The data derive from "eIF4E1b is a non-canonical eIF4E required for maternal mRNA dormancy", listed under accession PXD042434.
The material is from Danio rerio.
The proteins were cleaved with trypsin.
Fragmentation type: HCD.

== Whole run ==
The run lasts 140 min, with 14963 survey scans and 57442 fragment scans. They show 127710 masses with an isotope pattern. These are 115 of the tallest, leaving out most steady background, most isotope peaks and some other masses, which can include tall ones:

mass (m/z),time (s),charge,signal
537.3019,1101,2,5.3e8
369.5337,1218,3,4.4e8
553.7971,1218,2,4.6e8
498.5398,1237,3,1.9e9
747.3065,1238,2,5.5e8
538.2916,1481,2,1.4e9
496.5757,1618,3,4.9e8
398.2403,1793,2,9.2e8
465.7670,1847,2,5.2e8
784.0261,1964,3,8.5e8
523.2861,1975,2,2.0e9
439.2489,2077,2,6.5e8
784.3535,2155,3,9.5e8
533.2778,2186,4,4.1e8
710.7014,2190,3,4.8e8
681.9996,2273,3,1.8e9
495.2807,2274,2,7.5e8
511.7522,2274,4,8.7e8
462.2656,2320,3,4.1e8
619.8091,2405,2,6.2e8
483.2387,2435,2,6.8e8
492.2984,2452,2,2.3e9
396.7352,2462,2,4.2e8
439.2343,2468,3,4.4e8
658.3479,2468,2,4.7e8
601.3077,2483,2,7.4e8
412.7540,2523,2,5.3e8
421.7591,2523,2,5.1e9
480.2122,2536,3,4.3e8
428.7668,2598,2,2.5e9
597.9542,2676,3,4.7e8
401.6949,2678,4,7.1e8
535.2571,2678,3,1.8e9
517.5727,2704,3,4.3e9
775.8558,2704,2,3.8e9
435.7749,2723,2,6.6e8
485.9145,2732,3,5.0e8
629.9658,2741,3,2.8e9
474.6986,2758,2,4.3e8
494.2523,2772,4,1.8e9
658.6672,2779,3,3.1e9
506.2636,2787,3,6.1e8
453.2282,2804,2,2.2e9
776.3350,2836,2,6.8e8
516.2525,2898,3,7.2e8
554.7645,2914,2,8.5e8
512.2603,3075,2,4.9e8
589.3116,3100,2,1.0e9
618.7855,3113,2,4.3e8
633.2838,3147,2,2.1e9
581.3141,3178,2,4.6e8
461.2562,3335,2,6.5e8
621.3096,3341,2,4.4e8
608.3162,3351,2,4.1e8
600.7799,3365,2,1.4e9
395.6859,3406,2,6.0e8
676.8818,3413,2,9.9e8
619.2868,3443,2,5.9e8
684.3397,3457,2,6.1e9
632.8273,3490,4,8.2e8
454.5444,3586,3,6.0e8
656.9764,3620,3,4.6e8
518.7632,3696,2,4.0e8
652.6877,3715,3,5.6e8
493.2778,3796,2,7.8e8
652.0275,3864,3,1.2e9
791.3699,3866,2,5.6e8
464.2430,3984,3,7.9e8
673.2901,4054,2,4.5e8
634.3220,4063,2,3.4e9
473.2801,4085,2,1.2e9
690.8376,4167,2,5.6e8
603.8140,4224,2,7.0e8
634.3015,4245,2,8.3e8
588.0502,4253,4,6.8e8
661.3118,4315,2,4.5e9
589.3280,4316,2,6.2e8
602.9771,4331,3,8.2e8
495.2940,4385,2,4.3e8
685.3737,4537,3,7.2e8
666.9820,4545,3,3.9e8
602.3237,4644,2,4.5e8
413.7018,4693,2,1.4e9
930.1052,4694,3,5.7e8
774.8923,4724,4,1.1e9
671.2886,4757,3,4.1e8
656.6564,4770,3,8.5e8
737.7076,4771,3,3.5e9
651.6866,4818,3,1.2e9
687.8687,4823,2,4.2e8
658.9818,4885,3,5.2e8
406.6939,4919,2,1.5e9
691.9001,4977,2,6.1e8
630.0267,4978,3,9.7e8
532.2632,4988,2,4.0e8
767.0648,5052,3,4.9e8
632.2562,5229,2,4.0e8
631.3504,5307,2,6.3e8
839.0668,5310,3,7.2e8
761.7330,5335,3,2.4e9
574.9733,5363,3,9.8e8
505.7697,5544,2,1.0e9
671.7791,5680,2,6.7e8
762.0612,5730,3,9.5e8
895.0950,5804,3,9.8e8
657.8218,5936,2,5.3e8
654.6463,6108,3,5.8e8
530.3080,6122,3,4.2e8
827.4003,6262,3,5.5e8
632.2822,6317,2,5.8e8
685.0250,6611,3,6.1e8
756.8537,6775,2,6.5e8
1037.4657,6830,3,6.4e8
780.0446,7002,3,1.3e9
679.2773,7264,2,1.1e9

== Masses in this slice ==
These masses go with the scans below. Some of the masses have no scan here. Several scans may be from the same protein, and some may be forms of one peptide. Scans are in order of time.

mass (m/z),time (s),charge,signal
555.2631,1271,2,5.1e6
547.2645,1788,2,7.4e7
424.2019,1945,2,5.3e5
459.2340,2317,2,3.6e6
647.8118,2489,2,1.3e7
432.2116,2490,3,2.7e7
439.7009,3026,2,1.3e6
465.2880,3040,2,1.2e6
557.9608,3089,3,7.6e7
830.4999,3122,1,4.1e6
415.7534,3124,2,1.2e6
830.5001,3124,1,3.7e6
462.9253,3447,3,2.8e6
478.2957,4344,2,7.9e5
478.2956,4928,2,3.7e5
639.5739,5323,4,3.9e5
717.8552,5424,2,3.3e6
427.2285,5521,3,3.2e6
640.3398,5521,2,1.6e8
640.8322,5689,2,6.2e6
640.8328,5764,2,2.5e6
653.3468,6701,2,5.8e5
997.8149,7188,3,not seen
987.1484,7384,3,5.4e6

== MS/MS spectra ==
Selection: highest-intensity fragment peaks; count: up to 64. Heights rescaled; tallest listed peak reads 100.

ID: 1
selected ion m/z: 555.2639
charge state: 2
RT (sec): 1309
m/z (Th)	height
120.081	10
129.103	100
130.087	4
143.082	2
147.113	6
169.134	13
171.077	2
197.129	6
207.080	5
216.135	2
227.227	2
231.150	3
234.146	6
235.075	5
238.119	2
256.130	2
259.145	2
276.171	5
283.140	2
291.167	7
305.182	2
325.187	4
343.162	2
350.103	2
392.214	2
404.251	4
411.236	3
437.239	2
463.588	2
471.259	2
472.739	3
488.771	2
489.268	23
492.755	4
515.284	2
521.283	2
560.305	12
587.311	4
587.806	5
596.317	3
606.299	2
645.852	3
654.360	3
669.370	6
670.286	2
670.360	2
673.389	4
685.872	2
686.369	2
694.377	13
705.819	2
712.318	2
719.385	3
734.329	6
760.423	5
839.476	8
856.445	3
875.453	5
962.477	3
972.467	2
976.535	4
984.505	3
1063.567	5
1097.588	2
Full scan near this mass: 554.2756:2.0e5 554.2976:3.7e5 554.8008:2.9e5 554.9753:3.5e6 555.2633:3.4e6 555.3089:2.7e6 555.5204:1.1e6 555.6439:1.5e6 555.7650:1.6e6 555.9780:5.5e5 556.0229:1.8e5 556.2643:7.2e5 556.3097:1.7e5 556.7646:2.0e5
Fragment assignments: y1 +K (147.113), y2 +S (234.146), y3 +A (305.182), y4 +S (392.214), y5 +P (489.268), y6 +A (560.305), y7 +L (673.389), y8 +S (760.423), y9 +D (875.453), y10 +S (962.477), b2 +M(ox)S (235.075), b3 +D (350.103), y1-18 (129.103), y1-17 (130.087), y2-18 (216.135), y5-18 (471.259), y10-18^2 (472.739), b2-64 (171.077), a2 (207.080), APS-18 internal (238.119), APS internal (256.130), PSAS internal (343.162)
Sequences that fit:
#1 M(ox)SDSLAPSASK (99%)

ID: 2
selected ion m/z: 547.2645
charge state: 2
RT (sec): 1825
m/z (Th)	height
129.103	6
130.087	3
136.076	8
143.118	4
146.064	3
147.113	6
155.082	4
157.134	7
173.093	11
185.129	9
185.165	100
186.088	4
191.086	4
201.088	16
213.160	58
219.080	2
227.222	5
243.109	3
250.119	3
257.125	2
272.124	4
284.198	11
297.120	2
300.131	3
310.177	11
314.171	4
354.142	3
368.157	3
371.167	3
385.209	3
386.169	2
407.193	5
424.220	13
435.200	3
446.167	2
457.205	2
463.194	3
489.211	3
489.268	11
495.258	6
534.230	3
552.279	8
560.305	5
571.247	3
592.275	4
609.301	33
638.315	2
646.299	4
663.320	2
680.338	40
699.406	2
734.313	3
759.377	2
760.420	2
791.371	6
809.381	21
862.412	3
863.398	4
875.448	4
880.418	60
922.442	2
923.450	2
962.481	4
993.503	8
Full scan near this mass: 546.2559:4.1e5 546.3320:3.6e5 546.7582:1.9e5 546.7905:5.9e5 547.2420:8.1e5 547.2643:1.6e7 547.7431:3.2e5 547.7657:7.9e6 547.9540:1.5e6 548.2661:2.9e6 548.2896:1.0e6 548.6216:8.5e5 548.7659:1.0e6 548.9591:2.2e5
Relative to scan 1, this peptide measures about 16.00 Da lighter. The peaks in common include that scan's y1, y5, y6, y8, y9 and y10. Moved by the same mass: that scan's b2 to 219.080.
Fragment assignments: y1 +K (147.113), y5 (489.268), y6 +A (560.305), y8 +SL (760.420), y9 +D (875.448), y10 +S (962.481), b2 +MS (219.080), y1-18 (129.103), y1-17 (130.087), a2 (191.086)
Sequences that fit:
#1 MSDSLAPSASK (90%)
Probable second peptide in the scan: VLAEAGGANYK [z=2] - b2 (213.160), b3 (284.198), y2 (310.177), y3 (424.220), y4 (495.258), y5 (552.279), y6 (609.301), y7 (680.338), y8 (809.381), y9 (880.418), y10 (993.503)

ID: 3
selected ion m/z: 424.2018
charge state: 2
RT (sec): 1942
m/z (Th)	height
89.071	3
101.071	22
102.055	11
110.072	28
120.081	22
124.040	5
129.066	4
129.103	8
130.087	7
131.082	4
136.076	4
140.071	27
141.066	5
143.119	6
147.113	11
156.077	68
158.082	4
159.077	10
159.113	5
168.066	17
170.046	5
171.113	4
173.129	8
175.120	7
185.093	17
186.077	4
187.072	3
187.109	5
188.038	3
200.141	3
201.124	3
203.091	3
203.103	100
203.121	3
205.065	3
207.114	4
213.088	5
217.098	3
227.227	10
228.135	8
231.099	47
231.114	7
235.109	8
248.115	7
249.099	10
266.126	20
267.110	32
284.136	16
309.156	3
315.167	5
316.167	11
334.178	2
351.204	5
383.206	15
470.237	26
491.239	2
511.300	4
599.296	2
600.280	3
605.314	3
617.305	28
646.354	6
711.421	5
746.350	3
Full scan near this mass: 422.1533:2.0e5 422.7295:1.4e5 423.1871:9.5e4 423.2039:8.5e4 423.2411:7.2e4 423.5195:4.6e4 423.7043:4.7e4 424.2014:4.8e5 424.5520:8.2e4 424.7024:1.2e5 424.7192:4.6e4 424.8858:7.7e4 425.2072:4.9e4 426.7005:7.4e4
Fragment assignments: y1 +H (156.077), y2 +Q (284.136), y3 +V (383.206), y4 +S (470.237), y5 +F (617.305), y5^2 (309.156), y6 +E (746.350), b2 +TE (231.099), y2-18 (266.126), y2-17 (267.110), y5-18 (599.296), y5-17 (600.280), b2-18 (213.088), a2 (203.103), SV-28 internal (159.113), SV internal (187.109), VQ-28 internal (200.141), FS-28 internal (207.114), FS-18 internal (217.098), VQ internal (228.135), FS internal (235.109), SVQ internal (315.167), FSV-18 internal (316.167), FSV internal (334.178), immonium Q (101.071), immonium E (102.055), immonium H (110.072), immonium F (120.081)
Sequences that fit:
#1 TEFSVQH (99%)

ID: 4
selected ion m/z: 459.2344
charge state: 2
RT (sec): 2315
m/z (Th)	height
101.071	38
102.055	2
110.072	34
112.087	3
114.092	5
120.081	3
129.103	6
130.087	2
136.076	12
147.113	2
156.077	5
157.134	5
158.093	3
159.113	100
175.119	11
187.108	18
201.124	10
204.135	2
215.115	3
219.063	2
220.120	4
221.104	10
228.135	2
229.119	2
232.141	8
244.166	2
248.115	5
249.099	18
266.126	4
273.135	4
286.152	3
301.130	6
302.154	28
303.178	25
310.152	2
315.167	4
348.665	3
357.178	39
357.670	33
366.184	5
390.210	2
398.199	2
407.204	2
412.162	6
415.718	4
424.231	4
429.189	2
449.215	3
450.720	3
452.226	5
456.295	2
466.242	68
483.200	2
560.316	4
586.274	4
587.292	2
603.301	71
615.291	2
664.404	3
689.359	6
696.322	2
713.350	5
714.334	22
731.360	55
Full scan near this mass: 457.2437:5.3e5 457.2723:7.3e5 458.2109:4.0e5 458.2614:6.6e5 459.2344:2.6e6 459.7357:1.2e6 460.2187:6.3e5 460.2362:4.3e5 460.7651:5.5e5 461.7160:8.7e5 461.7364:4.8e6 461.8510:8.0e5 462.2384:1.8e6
Fragment assignments: y1 +R (175.119), y2 +G (232.141), y3 +A (303.178), y4 +Y (466.242), y5 +H (603.301), y5^2 (302.154), y6 +Q (731.360), y6^2 (366.184), y7^2 +V (415.718), b2 +SV (187.108), b3 +Q (315.167), b4 +H (452.226), b5 +Y (615.291), y1-17 (158.093), y2-17 (215.115), y3-17 (286.152), y4-17 (449.215), y5-17 (586.274), y6-17 (714.334), y6-17^2 (357.670), y7-17^2 (407.204), a2 (159.113), a4 (424.231), a5 (587.292), parent-17^2 (450.720), VQ internal (228.135), QH internal (266.126), HY-28 internal (273.135), HY internal (301.130), QHY internal (429.189), immonium Q (101.071), immonium H (110.072), immonium R-17 (112.087), immonium Y (136.076)
Sequences that fit:
#1 SVQHYAGR (99%)

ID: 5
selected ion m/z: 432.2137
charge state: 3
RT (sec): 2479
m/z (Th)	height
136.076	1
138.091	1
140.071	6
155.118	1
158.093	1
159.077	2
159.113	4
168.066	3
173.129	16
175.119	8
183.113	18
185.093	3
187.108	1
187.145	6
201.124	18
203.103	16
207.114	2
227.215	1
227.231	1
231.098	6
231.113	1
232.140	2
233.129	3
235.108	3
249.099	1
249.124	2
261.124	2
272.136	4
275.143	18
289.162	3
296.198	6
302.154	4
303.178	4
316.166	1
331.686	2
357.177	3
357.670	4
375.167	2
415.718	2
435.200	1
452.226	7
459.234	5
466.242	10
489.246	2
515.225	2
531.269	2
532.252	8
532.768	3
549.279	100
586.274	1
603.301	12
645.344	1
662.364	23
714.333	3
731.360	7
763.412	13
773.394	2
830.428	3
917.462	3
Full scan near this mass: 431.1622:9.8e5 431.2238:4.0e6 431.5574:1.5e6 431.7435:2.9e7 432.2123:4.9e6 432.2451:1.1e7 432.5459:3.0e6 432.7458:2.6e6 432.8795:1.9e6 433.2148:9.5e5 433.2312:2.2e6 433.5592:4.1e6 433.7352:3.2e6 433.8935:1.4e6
Against scan 4, this peptide measures about 377.17 Da heavier. Recurring here: that scan's y1, y2, y3, y4, y5, y5^2, y6 and y7^2.
Fragment assignments: y1 +R (175.119), y2 +G (232.140), y3 +A (303.178), y4 +Y (466.242), y5 +H (603.301), y5^2 (302.154), y6 +Q (731.360), y7 +V (830.428), y7^2 (415.718), y8 +S (917.462), y8^2 (459.234), y9^2 +F (532.768), b2 +TE (231.098), b9^2 (532.252), y1-17 (158.093), y5-17 (586.274), y6-17 (714.333), y6-17^2 (357.670), a2 (203.103), SVQH internal (452.226), immonium Y (136.076)
Sequences that fit:
#1 TEFSVQHYAGR (99%)

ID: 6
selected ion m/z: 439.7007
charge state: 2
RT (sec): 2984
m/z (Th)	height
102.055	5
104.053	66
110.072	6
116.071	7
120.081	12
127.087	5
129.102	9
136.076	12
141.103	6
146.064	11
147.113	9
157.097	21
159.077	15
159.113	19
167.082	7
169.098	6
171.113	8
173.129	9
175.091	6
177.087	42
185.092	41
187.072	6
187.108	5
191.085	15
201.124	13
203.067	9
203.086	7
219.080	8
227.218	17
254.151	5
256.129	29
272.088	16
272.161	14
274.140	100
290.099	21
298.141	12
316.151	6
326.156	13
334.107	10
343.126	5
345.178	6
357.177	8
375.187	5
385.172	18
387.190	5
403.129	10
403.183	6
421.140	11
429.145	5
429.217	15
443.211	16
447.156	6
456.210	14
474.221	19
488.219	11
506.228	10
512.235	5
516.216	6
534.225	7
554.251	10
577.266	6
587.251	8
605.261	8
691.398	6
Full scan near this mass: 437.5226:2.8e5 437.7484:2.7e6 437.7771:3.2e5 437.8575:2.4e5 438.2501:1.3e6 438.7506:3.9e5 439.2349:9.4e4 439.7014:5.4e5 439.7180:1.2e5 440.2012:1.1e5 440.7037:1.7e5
Relative to scan 2, this peptide measures about 215.13 Da lighter. Shared peaks include that scan's b2. Moved by the same mass: scan 2's y5 to 274.140 (y3 here), y6 to 345.178 (y4 here).
Fragment assignments: y2 +SA (177.087), y3 +P (274.140), y4 +A (345.178), b2 +MS (219.080), b3 +D (334.107), b4 +S (421.140), b5 +L (534.225), b6 +A (605.261), y2-18 (159.077), y3-18 (256.129), b4-18 (403.129), b5-18 (516.216), b6-18 (587.251), a2 (191.085), a5 (506.228), a6 (577.266), AP-28 internal (141.103), PS-28 internal (157.097), PS-18 internal (167.082), AP internal (169.098), SL-28 internal (173.129), PS internal (185.092), SL internal (201.124), SD internal (203.067), SLA-18 internal (254.151), SDS-18 internal (272.088), SLA internal (272.161), SDS internal (290.099), DSL-18 internal (298.141), DSL internal (316.151), DSLA internal (387.190), SDSL internal (403.183), immonium M (104.053)
Sequences that fit:
#1 MSDSLAPSA (99%)

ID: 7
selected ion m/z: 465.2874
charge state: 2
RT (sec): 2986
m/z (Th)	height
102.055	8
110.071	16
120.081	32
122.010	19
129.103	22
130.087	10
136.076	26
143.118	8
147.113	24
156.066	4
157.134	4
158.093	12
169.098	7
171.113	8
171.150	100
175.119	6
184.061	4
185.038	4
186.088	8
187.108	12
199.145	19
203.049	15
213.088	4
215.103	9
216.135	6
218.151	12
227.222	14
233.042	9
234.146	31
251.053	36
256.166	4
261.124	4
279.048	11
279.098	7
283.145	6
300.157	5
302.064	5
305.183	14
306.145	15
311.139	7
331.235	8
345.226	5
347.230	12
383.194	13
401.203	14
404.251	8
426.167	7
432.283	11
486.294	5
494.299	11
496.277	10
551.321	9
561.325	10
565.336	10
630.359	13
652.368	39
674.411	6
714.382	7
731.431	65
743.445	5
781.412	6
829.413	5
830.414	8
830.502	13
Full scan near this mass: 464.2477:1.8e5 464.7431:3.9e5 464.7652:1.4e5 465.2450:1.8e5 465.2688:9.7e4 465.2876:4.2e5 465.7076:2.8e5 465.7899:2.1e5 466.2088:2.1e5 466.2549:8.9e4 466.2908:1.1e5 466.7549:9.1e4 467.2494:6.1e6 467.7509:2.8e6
Fragment assignments: y1 +K (147.113), y2 +A (218.151), y3 +I (331.235), y4 +T (432.283), y5 +E (561.325), y6 +L (674.411), y7 +G (731.431), y8 +V (830.502), b2 +VV (199.145), b3 +G (256.166), y1-18 (129.103), y1-17 (130.087), a2 (171.150), GLE internal (300.157), GLET internal (401.203), immonium E (102.055)
Sequences that fit:
#1 VVGLETIAK (99%)

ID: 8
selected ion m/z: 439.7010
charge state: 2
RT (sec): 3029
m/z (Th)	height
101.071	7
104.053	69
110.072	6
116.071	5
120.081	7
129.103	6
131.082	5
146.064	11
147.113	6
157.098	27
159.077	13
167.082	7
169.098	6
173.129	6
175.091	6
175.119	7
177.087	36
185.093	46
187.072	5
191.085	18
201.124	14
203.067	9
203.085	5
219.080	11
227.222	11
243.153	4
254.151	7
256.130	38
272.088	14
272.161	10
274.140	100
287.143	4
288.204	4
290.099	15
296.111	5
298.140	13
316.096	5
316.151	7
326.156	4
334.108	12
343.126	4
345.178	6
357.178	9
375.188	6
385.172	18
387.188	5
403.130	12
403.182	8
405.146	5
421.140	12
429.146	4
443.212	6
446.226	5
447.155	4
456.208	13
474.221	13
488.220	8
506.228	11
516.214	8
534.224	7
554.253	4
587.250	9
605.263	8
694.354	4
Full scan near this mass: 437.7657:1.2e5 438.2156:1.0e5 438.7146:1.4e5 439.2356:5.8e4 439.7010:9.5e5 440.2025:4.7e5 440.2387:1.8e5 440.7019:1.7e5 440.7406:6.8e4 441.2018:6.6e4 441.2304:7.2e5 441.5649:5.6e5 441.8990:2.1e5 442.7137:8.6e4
Same precursor as scan 6. Shared peaks include that scan's b2, b3, b4, b5, b6, y2, y3 and y4.
Fragment assignments: y2 +SA (177.087), y3 +P (274.140), y4 +A (345.178), b2 +MS (219.080), b3 +D (334.108), b4 +S (421.140), b5 +L (534.224), b6 +A (605.263), y2-18 (159.077), y3-18 (256.130), b3-18 (316.096), b4-18 (403.130), b5-18 (516.214), b6-18 (587.250), a2 (191.085), a5 (506.228), PS-28 internal (157.098), PS-18 internal (167.082), AP internal (169.098), SL-28 internal (173.129), PS internal (185.093), SL internal (201.124), SD internal (203.067), SLA-18 internal (254.151), SDS-18 internal (272.088), SLA internal (272.161), SDS internal (290.099), DSL-18 internal (298.140), DSL internal (316.151), DSLA internal (387.188), SDSL internal (403.182), immonium M (104.053)
Sequences that fit:
#1 MSDSLAPSA (99%)

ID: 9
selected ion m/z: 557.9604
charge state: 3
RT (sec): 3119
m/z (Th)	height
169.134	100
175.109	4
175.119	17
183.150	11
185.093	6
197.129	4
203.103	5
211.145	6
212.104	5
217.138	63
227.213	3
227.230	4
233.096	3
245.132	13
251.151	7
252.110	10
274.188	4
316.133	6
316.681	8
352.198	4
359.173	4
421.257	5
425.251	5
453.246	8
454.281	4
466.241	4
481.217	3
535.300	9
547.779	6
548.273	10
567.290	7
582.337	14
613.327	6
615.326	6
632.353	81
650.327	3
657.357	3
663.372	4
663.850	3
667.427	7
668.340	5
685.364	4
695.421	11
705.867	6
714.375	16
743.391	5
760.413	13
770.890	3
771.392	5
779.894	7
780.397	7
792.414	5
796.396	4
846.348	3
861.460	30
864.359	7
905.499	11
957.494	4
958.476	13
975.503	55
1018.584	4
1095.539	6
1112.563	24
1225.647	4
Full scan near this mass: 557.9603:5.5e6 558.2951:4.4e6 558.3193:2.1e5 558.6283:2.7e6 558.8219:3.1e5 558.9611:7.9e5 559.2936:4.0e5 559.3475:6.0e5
Fragment assignments: y1 +R (175.119), y2 +V (274.188), y3 +F (421.257), y4 +N (535.300), y5 +P (632.353), y5^2 (316.681), y6 +Q (760.413), y7 +T (861.460), y8 +N (975.503), y9 +H (1112.563), y10 +L (1225.647), y10^2 (613.327), y11^2 +T (663.850), y12^2 +T (714.375), y13^2 +M (779.894), b2 +LM (245.132), y5-17 (615.326), y6-17 (743.391), y8-18 (957.494), y8-17 (958.476), y9-17 (1095.539), y9-18^2 (547.779), y9-17^2 (548.273), y12-17^2 (705.867), y13-18^2 (770.890), a2 (217.138), TT-28 internal (175.109), TT-18 internal (185.093), TT internal (203.103), PN internal (212.104), MT internal (233.096), LH internal (251.151), HN internal (252.110), TLH internal (352.198), PNF internal (359.173), TTLH internal (453.246), TLHN internal (466.241), HNTQ internal (481.217), y13-18^2 M+1 (771.392), y13^2 M+1 (780.397)
Sequences that fit:
#1 LMTTLHNTQPNFVR (99%)

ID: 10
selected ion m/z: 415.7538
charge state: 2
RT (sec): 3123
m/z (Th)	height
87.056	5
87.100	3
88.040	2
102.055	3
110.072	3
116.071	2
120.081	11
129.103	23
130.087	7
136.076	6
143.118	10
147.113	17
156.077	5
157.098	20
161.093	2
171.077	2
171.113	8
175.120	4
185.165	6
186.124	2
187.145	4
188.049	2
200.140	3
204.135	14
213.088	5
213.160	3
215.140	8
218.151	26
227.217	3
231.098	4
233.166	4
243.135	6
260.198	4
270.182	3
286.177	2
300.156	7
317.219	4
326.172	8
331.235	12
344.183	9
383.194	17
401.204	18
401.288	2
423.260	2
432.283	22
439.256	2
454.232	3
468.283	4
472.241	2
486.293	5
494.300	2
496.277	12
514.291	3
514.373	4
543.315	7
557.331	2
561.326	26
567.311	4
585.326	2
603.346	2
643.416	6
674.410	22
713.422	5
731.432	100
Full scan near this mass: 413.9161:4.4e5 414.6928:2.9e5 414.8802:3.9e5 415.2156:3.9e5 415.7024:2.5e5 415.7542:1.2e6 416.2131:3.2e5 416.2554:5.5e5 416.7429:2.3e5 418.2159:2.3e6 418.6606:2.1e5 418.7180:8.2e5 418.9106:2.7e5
Compared with scan 7, this peptide measures about 99.07 Da lighter. Recurring here: scan 7's y1, y2, y3, y4, y5, y6 and y7. Moved by the same mass: that scan's b3 to 157.098 (b2 here).
Fragment assignments: y1 +K (147.113), y2 +A (218.151), y3 +I (331.235), y4 +T (432.283), y5 +E (561.326), y6 +L (674.410), y7 +G (731.432), b2 +VG (157.098), b3 +L (270.182), y1-17 (130.087), y2-18 (200.140), y5-18 (543.315), y7-18 (713.422), a2 (129.103), GL-28 internal (143.118), GL internal (171.113), TI-28 internal (187.145), ET-18 internal (213.088), TI internal (215.140), ET internal (231.098), LE internal (243.135), TIA internal (286.177), GLE internal (300.156), LET-18 internal (326.172), LET internal (344.183), GLET internal (401.204), immonium E (102.055)
Sequences that fit:
#1 VGLETIAK (99%)

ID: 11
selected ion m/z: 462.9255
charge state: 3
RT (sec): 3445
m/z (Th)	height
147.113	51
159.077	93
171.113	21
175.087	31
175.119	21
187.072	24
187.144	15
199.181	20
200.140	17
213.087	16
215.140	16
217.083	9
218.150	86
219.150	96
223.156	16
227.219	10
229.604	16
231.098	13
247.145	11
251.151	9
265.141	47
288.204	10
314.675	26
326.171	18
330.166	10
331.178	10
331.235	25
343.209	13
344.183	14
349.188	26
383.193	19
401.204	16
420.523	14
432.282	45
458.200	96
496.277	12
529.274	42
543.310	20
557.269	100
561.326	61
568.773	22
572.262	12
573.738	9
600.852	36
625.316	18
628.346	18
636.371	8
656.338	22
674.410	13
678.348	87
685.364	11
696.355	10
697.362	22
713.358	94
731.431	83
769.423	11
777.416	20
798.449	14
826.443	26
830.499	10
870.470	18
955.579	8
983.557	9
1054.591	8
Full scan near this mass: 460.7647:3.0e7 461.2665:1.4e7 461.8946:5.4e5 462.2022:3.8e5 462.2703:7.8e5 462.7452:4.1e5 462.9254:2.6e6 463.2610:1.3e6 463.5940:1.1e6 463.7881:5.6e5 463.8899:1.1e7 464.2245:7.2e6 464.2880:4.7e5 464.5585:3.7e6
Against scan 7, this peptide measures about 457.19 Da heavier. Recurring here: that scan's y1, y2, y3, y4, y5, y6, y7 and y8. Moved by the same mass: that scan's b2 to 656.338 (b6 here), b3 to 713.358 (b7 here).
Fragment assignments: y1 +K (147.113), y2 +A (218.150), y3 +I (331.235), y4 +T (432.282), y5 +E (561.326), y6 +L (674.410), y7 +G (731.431), y8 +V (830.499), y11^2 +DRV (600.852), y12^2 +A (636.371), b2 +DA (187.072), b4 +DR (458.200), b4^2 (229.604), b5 +V (557.269), b6 +V (656.338), b7 +G (713.358), b8 +L (826.443), y2-18 (200.140), y5-18 (543.310), a2 (159.077), a5 (529.274), a6 (628.346), a7 (685.364), a8 (798.449), GL internal (171.113), TI-28 internal (187.144), ET-18 internal (213.087), TI internal (215.140), ET internal (231.098), LET-18 internal (326.171), LET internal (344.183), GLET internal (401.204)
Sequences that fit:
#1 DADRVVGLETIAK (99%)

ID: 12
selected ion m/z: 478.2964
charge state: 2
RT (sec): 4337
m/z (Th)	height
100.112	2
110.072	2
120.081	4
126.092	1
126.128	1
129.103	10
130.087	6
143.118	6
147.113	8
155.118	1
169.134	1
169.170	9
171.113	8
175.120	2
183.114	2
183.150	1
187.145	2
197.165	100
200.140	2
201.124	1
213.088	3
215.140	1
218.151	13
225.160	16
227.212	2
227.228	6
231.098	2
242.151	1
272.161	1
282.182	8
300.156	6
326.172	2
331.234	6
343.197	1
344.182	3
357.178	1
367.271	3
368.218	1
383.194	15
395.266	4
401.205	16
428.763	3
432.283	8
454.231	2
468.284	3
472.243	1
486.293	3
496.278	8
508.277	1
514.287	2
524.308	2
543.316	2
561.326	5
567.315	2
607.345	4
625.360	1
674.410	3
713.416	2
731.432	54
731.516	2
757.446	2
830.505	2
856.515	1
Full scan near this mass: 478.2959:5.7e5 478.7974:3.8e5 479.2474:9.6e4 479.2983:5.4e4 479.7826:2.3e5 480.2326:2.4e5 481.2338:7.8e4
Compared with scan 7, this peptide measures about 26.02 Da heavier. Recurring here: that scan's y1, y2, y3, y4, y5, y6, y7 and y8. Moved by the same mass: scan 7's b2 to 225.160, b3 to 282.182.
Fragment assignments: y1 +K (147.113), y2 +A (218.151), y3 +I (331.234), y4 +T (432.283), y5 +E (561.326), y6 +L (674.410), y7 +G (731.432), y8 +V (830.505), b1 +(+26)-V (126.092), b2 +V (225.160), b3 +G (282.182), b4 +L (395.266), b5 +E (524.308), b6 +T (625.360), y1-18 (129.103), y1-17 (130.087), y2-18 (200.140), y2-17 (201.124), y5-18 (543.316), y5-18^2 (272.161), y7-18 (713.416), b6-18 (607.345), a2 (197.165), a4 (367.271), GL-28 internal (143.118), GL internal (171.113), TI-28 internal (187.145), ET-18 internal (213.088), TI internal (215.140), ET internal (231.098), GLE internal (300.156), LET-18 internal (326.172), LET internal (344.182), GLET internal (401.205)
Sequences that fit:
#1 (+26)-VVGLETIAK (70%)
#2 anything else (30%)

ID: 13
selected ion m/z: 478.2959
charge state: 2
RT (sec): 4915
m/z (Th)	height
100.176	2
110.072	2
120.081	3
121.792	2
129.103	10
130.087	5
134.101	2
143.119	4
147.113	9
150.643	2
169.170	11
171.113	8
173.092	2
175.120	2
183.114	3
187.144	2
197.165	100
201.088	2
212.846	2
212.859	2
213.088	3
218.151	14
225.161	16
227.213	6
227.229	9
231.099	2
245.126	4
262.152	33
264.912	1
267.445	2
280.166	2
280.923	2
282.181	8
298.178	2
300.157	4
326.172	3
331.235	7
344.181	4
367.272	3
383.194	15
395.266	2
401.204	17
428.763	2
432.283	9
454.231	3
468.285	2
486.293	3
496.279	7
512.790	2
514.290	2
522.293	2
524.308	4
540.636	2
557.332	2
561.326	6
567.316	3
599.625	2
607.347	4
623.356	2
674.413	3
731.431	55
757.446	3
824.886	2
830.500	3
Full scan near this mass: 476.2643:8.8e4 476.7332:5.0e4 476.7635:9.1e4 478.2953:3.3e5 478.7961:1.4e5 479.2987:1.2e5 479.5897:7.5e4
Against scan 7, the neutral mass is about 26.02 Da heavier. The peaks in common include that scan's y1, y2, y3, y4, y5, y6, y7 and y8. Shifted by that mass: scan 7's b2 to 225.161, b3 to 282.181.
Fragment assignments: y1 +K (147.113), y2 +A (218.151), y3 +I (331.235), y4 +T (432.283), y5 +E (561.326), y6 +L (674.413), y7 +G (731.431), y8 +V (830.500), b2 +(+26)-VV (225.161), b3 +G (282.181), b4 +L (395.266), b5 +E (524.308), y1-18 (129.103), y1-17 (130.087), b6-18 (607.347), a2 (197.165), a4 (367.272), GL-28 internal (143.119), GL internal (171.113), ET-18 internal (213.088), ET internal (231.099), GLE internal (300.157), LET-18 internal (326.172), LET internal (344.181), GLET internal (401.204)
Sequences that fit:
#1 (+26)-VVGLETIAK (85%)
#2 anything else (15%)

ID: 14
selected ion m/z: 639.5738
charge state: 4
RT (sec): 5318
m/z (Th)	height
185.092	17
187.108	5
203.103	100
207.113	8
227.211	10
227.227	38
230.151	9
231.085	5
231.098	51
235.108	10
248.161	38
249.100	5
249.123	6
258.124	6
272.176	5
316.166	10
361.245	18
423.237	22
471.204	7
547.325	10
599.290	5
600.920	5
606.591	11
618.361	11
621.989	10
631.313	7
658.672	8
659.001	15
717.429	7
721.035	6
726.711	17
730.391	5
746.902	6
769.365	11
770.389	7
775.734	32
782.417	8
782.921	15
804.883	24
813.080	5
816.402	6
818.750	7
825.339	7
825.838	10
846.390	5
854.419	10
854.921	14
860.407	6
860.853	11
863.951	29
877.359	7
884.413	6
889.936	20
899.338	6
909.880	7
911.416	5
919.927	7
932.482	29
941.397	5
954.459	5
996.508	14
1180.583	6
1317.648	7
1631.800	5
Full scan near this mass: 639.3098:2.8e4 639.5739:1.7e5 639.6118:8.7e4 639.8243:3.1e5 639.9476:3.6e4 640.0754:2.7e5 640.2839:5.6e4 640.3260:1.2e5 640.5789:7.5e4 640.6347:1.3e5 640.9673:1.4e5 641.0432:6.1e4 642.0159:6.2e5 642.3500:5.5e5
Fragment assignments: y2 +TK (248.161), y3 +L (361.245), y4 +W (547.325), y5 +A (618.361), y6 +V (717.429), y13^2 (746.902), y14^2 +A (782.417), y15^2 +Y (863.951), y16^2 +H (932.482), y16^3 (621.989), y17^2 +Q (996.508), y19^3 +SV (726.711), y20^3 +F (775.734), y21^3 +E (818.750), b2 +TE (231.098), b15^2 (884.413), b16^2 +A (919.927), y2-18 (230.151), b16-17^2 (911.416), a2 (203.103), SV internal (187.108), FS-28 internal (207.113), FS internal (235.108), AW internal (258.124), y14^2 M+1 (782.921)
Sequences that fit:
#1 TEFSVQHYAGRVDYNAVAWLTK (99%)

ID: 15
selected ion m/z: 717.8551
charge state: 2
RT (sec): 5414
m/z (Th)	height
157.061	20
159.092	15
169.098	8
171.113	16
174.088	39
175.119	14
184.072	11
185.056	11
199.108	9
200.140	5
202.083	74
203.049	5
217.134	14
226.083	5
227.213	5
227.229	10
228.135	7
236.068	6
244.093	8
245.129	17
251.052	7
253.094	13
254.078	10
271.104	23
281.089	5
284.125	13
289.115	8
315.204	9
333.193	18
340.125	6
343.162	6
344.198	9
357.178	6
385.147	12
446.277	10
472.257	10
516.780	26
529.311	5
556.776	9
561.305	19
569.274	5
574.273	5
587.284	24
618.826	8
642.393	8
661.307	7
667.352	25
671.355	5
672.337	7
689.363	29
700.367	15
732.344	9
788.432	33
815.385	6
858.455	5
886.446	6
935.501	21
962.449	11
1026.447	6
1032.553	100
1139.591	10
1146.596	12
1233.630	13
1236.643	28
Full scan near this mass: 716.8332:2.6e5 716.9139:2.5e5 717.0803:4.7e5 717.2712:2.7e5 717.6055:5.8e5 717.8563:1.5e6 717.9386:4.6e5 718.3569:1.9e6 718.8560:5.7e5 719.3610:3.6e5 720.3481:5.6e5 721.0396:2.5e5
Fragment assignments: y2 +WK (333.193), y3 +L (446.277), y4 +D (561.305), y5 +Q (689.363), y6 +V (788.432), y7 +F (935.501), y8 +P (1032.553), y8^2 (516.780), y9 +N (1146.596), y10 +S (1233.630), b2 +NS (202.083), b3 +S (289.115), y5-18 (671.355), y5-17 (672.337), b2-18 (184.072), b2-17 (185.056), b3-18 (271.104), b4-18 (385.147), a2 (174.088), VQ-28 internal (200.140), PF-28 internal (217.134), VQ internal (228.135), QD internal (244.093), PF internal (245.129), VQD internal (343.162), PFV internal (344.198), QDL internal (357.178), PFVQ internal (472.257), PFVQD internal (587.284), PFVQDL internal (700.367), immonium W (159.092)
Sequences that fit:
#1 NSSNPFVQDLWK (99%)

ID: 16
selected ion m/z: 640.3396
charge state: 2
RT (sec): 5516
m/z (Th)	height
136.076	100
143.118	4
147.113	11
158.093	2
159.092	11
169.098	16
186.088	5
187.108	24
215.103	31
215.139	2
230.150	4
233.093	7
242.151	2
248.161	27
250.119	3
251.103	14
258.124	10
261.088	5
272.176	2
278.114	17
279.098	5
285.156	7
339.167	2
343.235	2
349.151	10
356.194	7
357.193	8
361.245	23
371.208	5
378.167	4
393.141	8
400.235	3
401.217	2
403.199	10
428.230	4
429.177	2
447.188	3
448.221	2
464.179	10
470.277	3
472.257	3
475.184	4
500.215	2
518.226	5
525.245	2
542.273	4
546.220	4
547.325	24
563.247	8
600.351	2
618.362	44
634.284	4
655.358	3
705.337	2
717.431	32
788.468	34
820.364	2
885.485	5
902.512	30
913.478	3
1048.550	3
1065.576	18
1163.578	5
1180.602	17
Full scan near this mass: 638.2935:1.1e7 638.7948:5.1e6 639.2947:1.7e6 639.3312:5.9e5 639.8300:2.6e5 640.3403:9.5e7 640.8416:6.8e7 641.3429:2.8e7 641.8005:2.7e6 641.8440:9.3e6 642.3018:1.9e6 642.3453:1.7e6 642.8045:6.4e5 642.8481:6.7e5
Compared with scan 14, this peptide measures about 1275.60 Da lighter. Recurring here: that scan's y2, y3, y4, y5 and y6.
Fragment assignments: y1 +K (147.113), y2 +T (248.161), y3 +L (361.245), y4 +W (547.325), y5 +A (618.362), y6 +V (717.431), y7 +A (788.468), y8 +N (902.512), y9 +Y (1065.576), y10 +D (1180.602), b2 +VD (215.103), b3 +Y (378.167), b5 +NA (563.247), y2-18 (230.150), y3-18 (343.235), y5-18 (600.351), y8-17 (885.485), y9-17 (1048.550), y10-17 (1163.578), b4-17 (475.184), b5-17 (546.220), a2 (187.108), NA-28 internal (158.093), NA internal (186.088), LT internal (215.139), AVA internal (242.151), YN-28 internal (250.119), DY-28 internal (251.103), AW internal (258.124), YN internal (278.114), DY internal (279.098), NAV internal (285.156), YNA internal (349.151), NAVA internal (356.194), VAW internal (357.193), AWL internal (371.208), DYN internal (393.141), WLT internal (401.217), AVAW internal (428.230), YNAV internal (448.221), DYNA internal (464.179), VAWL internal (470.277), AWLT internal (472.257), immonium Y (136.076), immonium W (159.092)
Sequences that fit:
#1 VDYNAVAWLTK (99%)

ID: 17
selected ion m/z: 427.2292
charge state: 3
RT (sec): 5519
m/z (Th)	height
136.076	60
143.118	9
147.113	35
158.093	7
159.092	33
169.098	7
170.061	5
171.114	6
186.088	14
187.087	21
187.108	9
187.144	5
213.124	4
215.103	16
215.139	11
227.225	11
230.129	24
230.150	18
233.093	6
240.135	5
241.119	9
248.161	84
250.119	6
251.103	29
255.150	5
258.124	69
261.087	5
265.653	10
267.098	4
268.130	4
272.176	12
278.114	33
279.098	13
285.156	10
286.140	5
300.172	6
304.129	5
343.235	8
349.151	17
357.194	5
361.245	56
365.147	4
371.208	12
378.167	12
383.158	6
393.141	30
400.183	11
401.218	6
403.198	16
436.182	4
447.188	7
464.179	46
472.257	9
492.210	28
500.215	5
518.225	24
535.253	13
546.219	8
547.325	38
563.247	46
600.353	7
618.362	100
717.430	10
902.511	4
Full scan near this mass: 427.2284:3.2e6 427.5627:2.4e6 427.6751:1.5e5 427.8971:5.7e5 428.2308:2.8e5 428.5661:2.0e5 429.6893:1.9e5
The same neutral mass as scan 16, in a different charge state and at about the same time. Shared peaks include scan 16's b5, y1, y2, y3, y4, y5, y6 and y8.
Fragment assignments: y1 +K (147.113), y2 +T (248.161), y3 +L (361.245), y4 +W (547.325), y5 +A (618.362), y6 +V (717.430), y8 +NA (902.511), b2 +VD (215.103), b3 +Y (378.167), b4 +N (492.210), b5 +A (563.247), y2-18 (230.150), y3-18 (343.235), y4-17^2 (265.653), y5-18 (600.353), b5-17 (546.219), a2 (187.108), a5 (535.253), AV-28 internal (143.118), NA-28 internal (158.093), AV internal (171.114), NA internal (186.088), LT-28 internal (187.144), LT internal (215.139), AW-28 internal (230.129), YN-28 internal (250.119), DY-28 internal (251.103), AW internal (258.124), WL-28 internal (272.176), YN internal (278.114), DY internal (279.098), NAV internal (285.156), WL internal (300.172), YNA internal (349.151), VAW internal (357.194), AWL internal (371.208), DYN internal (393.141), WLT internal (401.218), DYNA internal (464.179), AWLT internal (472.257), immonium Y (136.076), immonium W (159.092)
Sequences that fit:
#1 VDYNAVAWLTK (99%)

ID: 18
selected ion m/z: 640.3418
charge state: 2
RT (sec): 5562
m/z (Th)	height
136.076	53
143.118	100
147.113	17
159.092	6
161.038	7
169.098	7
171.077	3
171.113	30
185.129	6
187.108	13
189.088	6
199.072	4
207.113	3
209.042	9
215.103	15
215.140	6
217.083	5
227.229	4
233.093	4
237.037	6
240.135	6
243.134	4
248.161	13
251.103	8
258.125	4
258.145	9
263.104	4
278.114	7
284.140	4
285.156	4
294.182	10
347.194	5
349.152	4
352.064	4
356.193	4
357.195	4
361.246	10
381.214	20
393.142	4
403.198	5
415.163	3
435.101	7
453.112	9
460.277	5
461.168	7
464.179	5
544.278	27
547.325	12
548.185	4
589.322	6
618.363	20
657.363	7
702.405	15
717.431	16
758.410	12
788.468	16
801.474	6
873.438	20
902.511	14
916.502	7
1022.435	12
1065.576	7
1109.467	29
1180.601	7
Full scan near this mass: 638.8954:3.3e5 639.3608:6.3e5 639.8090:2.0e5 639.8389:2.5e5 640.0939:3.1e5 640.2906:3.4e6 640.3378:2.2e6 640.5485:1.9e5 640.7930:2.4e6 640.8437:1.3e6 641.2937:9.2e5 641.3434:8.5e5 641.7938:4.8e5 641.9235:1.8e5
The same neutral mass as scan 17, in a different charge state. Recurring here: that scan's b2, y1, y2, y3, y4, y5, y6 and y8.
Fragment assignments: y1 +K (147.113), y2 +T (248.161), y3 +L (361.246), y4 +W (547.325), y5 +A (618.363), y6 +V (717.431), y7 +A (788.468), y8 +N (902.511), y9 +Y (1065.576), y10 +D (1180.601), b2 +VD (215.103), a2 (187.108), NAV internal (285.156), YNA internal (349.152), NAVA internal (356.193), VAW internal (357.195), DYN internal (393.142), DYNA internal (464.179), immonium Y (136.076), immonium W (159.092)
Sequences that fit:
#1 VDYNAVAWLTK (99%)

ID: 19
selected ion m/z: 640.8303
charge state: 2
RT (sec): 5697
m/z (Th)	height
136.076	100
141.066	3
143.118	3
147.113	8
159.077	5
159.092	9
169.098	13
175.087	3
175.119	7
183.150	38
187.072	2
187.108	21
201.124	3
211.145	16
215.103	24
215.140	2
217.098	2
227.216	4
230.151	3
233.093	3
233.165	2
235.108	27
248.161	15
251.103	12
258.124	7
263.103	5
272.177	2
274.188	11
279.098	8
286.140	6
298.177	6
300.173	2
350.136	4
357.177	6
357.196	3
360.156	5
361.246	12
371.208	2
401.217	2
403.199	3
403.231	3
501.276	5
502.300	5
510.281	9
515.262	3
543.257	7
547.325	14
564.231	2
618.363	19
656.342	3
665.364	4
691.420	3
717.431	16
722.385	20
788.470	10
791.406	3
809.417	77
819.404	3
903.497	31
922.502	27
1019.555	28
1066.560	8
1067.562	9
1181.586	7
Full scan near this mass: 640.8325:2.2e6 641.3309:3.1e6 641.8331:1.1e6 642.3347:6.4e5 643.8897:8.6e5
Against scan 18, this peptide measures about 0.98 Da heavier. Recurring here: that scan's b2, y1, y2, y3, y4, y5, y6 and y7. Moved by the same mass: scan 18's y8 to 903.497, y9 to 1066.560, y10 to 1181.586.
Fragment assignments: y1 +K (147.113), y2 +T (248.161), y3 +L (361.246), y4 +W (547.325), y5 +A (618.363), y6 +V (717.431), y7 +A (788.470), y8 +N(deam) (903.497), y9 +Y (1066.560), y10 +D (1181.586), b2 +VD (215.103), b5 +YN(deam)A (564.231), y2-18 (230.151), b3-18 (360.156), a2 (187.108), N(deam)A-28 internal (159.077), N(deam)A internal (187.072), LT internal (215.140), DY-28 internal (251.103), AW internal (258.124), WL-28 internal (272.177), DY internal (279.098), N(deam)AV internal (286.140), WL internal (300.173), YN(deam)A internal (350.136), N(deam)AVA internal (357.177), VAW internal (357.196), AWL internal (371.208), WLT internal (401.217), immonium Y (136.076), immonium W (159.092), y9 M+1 (1067.562)
Sequences that fit:
#1 VDYN(deam)AVAWLTK (99%)

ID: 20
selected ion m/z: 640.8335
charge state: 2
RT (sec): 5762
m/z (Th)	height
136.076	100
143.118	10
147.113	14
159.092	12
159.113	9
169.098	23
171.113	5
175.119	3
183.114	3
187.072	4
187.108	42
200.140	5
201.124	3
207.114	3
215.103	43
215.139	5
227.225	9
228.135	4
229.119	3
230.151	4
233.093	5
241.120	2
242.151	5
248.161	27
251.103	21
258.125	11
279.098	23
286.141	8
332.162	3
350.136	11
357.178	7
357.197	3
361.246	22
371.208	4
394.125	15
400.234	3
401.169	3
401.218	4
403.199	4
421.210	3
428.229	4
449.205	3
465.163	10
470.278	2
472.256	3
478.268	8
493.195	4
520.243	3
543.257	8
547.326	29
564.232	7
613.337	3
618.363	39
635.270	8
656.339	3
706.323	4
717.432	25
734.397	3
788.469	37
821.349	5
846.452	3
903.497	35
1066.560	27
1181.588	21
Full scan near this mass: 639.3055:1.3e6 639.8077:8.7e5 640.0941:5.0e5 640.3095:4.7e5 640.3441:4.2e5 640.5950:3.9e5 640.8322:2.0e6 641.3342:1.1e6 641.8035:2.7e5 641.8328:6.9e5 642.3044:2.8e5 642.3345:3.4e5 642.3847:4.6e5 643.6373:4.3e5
The same precursor as scan 19. Shared peaks include that scan's y3, y4, y5, y6, y7, y8, y9 and y10.
Fragment assignments: y1 +K (147.113), y2 +T (248.161), y3 +L (361.246), y4 +W (547.326), y5 +A (618.363), y6 +V (717.432), y7 +A (788.469), y8 +N(deam) (903.497), y9 +Y (1066.560), y10 +D (1181.588), b2 +VD (215.103), b4 +YN(deam) (493.195), b5 +A (564.232), y2-18 (230.151), a2 (187.108), AV-28 internal (143.118), AV internal (171.113), N(deam)A internal (187.072), LT internal (215.139), AVA internal (242.151), DY-28 internal (251.103), AW internal (258.125), DY internal (279.098), N(deam)AV internal (286.141), YN(deam)A internal (350.136), N(deam)AVA internal (357.178), AWL internal (371.208), DYN(deam) internal (394.125), WLT internal (401.218), AVAW internal (428.229), YN(deam)AV internal (449.205), DYN(deam)A internal (465.163), VAWL internal (470.278), AWLT internal (472.256), immonium Y (136.076), immonium W (159.092)
Sequences that fit:
#1 VDYN(deam)AVAWLTK (99%)

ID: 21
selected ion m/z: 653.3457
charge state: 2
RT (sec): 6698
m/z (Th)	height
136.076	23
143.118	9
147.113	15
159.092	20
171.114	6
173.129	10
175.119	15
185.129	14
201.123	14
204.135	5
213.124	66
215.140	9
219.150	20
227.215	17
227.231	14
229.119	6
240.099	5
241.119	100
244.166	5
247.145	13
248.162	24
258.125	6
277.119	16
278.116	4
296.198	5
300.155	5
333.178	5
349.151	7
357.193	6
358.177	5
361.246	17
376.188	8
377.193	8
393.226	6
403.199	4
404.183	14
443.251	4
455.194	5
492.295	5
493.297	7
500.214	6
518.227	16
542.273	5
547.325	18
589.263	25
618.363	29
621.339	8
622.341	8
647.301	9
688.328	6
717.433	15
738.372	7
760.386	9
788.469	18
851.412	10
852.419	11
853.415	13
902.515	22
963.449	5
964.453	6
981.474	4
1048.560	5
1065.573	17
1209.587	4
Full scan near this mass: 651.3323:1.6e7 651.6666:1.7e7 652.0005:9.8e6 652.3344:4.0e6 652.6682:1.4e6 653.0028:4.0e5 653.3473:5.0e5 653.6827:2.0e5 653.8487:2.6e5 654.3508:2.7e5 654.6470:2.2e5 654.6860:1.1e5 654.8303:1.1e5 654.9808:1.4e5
Compared with scan 18, this peptide measures about 26.01 Da heavier. Recurring here: that scan's y2, y3, y4, y5, y6, y7, y8 and y9.
Fragment assignments: y1 +K (147.113), y2 +T (248.162), y3 +L (361.246), y4 +W (547.325), y5 +A (618.363), y6 +V (717.433), y7 +A (788.469), y8 +N (902.515), y9 +Y (1065.573), b2 +(+26)-VD (241.119), b3 +Y (404.183), b4 +N (518.227), b5 +A (589.263), b6 +V (688.328), y8-17^2 (443.251), b4-18 (500.214), a2 (213.124), a3 (376.188), AV-28 internal (143.118), AV internal (171.114), LT internal (215.140), AW internal (258.125), YN internal (278.116), YNA internal (349.151), VAW internal (357.193), immonium Y (136.076), immonium W (159.092)
Sequences that fit:
#1 (+26)-VDYNAVAWLTK (90%)

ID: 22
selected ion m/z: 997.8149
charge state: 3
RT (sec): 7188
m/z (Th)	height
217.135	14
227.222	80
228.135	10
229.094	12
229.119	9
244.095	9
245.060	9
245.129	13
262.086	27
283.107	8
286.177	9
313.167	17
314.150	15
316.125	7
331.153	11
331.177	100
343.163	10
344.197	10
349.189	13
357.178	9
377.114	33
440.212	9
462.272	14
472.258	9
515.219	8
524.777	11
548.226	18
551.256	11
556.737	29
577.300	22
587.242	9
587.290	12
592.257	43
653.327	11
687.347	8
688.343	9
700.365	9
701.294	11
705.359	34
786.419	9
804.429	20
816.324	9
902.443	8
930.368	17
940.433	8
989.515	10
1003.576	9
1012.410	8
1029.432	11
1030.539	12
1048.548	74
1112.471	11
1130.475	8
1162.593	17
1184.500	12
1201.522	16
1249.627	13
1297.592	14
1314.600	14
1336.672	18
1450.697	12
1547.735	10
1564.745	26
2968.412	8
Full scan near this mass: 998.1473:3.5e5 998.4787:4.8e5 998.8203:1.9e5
Fragment assignments: y2 +W(ox)K (349.189), y3 +L (462.272), y4 +D (577.300), y5 +Q (705.359), y6 +V (804.429), y8 +PF (1048.548), y8^2 (524.777), y9 +N (1162.593), y10 +S (1249.627), y11 +S (1336.672), y12 +N (1450.697), y13 +N (1564.745), b2 +NM(ox) (262.086), b3 +D (377.114), b6 +PLN (701.294), b7 +D (816.324), b8 +N (930.368), b9 +V (1029.432), b10 +T (1130.475), b11 +A (1201.522), b12 +L (1314.600), y2-18 (331.177), y5-18 (687.347), y6-18 (786.419), y8-18 (1030.539), b2-17 (245.060), b9-17 (1012.410), b10-18 (1112.471), b11-17 (1184.500), b12-17 (1297.592), PF-28 internal (217.135), LN internal (228.135), NN internal (229.094), DL internal (229.119), QD internal (244.095), PF internal (245.129), TAL internal (286.177), NNS internal (316.125), LND internal (343.163), PFV internal (344.197), QDL internal (357.178), DPLN internal (440.212), PFVQ internal (472.258), PLNDNV internal (653.327), PFVQDL internal (700.365)
Sequences that fit:
#1 NM(ox)DPLNDNVTALLNNSSNPFVQDLW(ox)K (75%)
#2 anything else (25%)

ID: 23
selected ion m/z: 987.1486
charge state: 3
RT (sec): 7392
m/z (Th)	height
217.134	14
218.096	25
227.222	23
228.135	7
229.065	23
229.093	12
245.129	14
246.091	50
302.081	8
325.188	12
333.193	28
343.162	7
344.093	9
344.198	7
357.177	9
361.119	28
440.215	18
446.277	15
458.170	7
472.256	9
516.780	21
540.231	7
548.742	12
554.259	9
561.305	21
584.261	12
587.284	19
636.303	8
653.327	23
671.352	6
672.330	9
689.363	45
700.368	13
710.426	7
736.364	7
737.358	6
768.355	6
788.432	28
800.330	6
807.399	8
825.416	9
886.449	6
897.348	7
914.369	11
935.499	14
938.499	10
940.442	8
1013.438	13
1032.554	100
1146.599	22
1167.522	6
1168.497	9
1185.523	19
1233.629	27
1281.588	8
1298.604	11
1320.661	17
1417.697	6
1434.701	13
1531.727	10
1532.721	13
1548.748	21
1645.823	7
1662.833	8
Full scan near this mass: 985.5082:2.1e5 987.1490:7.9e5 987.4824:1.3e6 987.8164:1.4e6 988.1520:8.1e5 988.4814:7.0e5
Against scan 15, the neutral mass is about 1524.73 Da heavier. Recurring here: scan 15's y4, y5, y6, y7, y8, y8^2, y9 and y10.
Fragment assignments: y2 +WK (333.193), y3 +L (446.277), y4 +D (561.305), y5 +Q (689.363), y6 +V (788.432), y7 +F (935.499), y8 +P (1032.554), y8^2 (516.780), y9 +N (1146.599), y10 +S (1233.629), y11 +S (1320.661), y12 +N (1434.701), y13 +N (1548.748), b2 +NM (246.091), b3 +D (361.119), b4 +P (458.170), b7 +LND (800.330), b8 +N (914.369), b9 +V (1013.438), b11 +TA (1185.523), b12 +L (1298.604), y5-18 (671.352), y5-17 (672.330), y13-17 (1531.727), b2-17 (229.065), b3-17 (344.093), b8-17 (897.348), b11-18 (1167.522), b11-17 (1168.497), b12-17 (1281.588), a2 (218.096), PF-28 internal (217.134), LN internal (228.135), NN internal (229.093), PF internal (245.129), PLN internal (325.188), LND internal (343.162), PFV internal (344.198), QDL internal (357.177), DPLN internal (440.215), PFVQ internal (472.256), PLNDN internal (554.259), PFVQD internal (587.284), PLNDNV internal (653.327), PFVQDL internal (700.368), y13-17 M+1 (1532.721)
Sequences that fit:
#1 NMDPLNDNVTALLNNSSNPFVQDLWK (99%)

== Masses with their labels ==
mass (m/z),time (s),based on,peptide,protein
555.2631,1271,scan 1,M(ox)SDSLAPSASK,myh11a
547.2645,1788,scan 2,MSDSLAPSASK,myh11a
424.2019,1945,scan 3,TEFSVQH,myh11a
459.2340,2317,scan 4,SVQHYAGR,myh11a
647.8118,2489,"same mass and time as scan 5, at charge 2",TEFSVQHYAGR,myh11a
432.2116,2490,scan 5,TEFSVQHYAGR,myh11a
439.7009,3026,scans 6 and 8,MSDSLAPSA,myh11a
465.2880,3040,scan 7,VVGLETIAK,myh11a
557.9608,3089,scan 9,LMTTLHNTQPNFVR,myh11a
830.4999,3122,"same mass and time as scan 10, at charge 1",VGLETIAK,myh11a
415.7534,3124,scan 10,VGLETIAK,myh11a
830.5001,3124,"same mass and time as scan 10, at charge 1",VGLETIAK,myh11a
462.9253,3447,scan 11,DADRVVGLETIAK,myh11a
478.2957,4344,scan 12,(+26)-VVGLETIAK (uncertain),"myh11a, if the peptide is right"
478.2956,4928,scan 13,(+26)-VVGLETIAK,myh11a
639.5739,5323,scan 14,TEFSVQHYAGRVDYNAVAWLTK,myh11a
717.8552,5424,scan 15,NSSNPFVQDLWK,myh11a
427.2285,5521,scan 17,VDYNAVAWLTK,myh11a
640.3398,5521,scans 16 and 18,VDYNAVAWLTK,myh11a
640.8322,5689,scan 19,VDYN(deam)AVAWLTK,myh11a
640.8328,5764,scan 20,VDYN(deam)AVAWLTK,myh11a
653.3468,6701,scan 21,(+26)-VDYNAVAWLTK,myh11a
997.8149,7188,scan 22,NM(ox)DPLNDNVTALLNNSSNPFVQDLW(ox)K (uncertain),"myh11a, if the peptide is right"
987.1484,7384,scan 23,NMDPLNDNVTALLNNSSNPFVQDLWK,myh11a

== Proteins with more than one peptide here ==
- Scans 1, 2, 3, 4, 5, 6, 7, 8, 9, 10, 11, 13, 14, 15, 16, 17, 18, 19, 20, 21 and 23: 13 peptides of Myosin-11a isoform X1 (myh11a, A0A8M9QFE6). These scans cover residues 580-651 and 671-684 of its 1983 residues. Scans 12 and 22 may belong here too.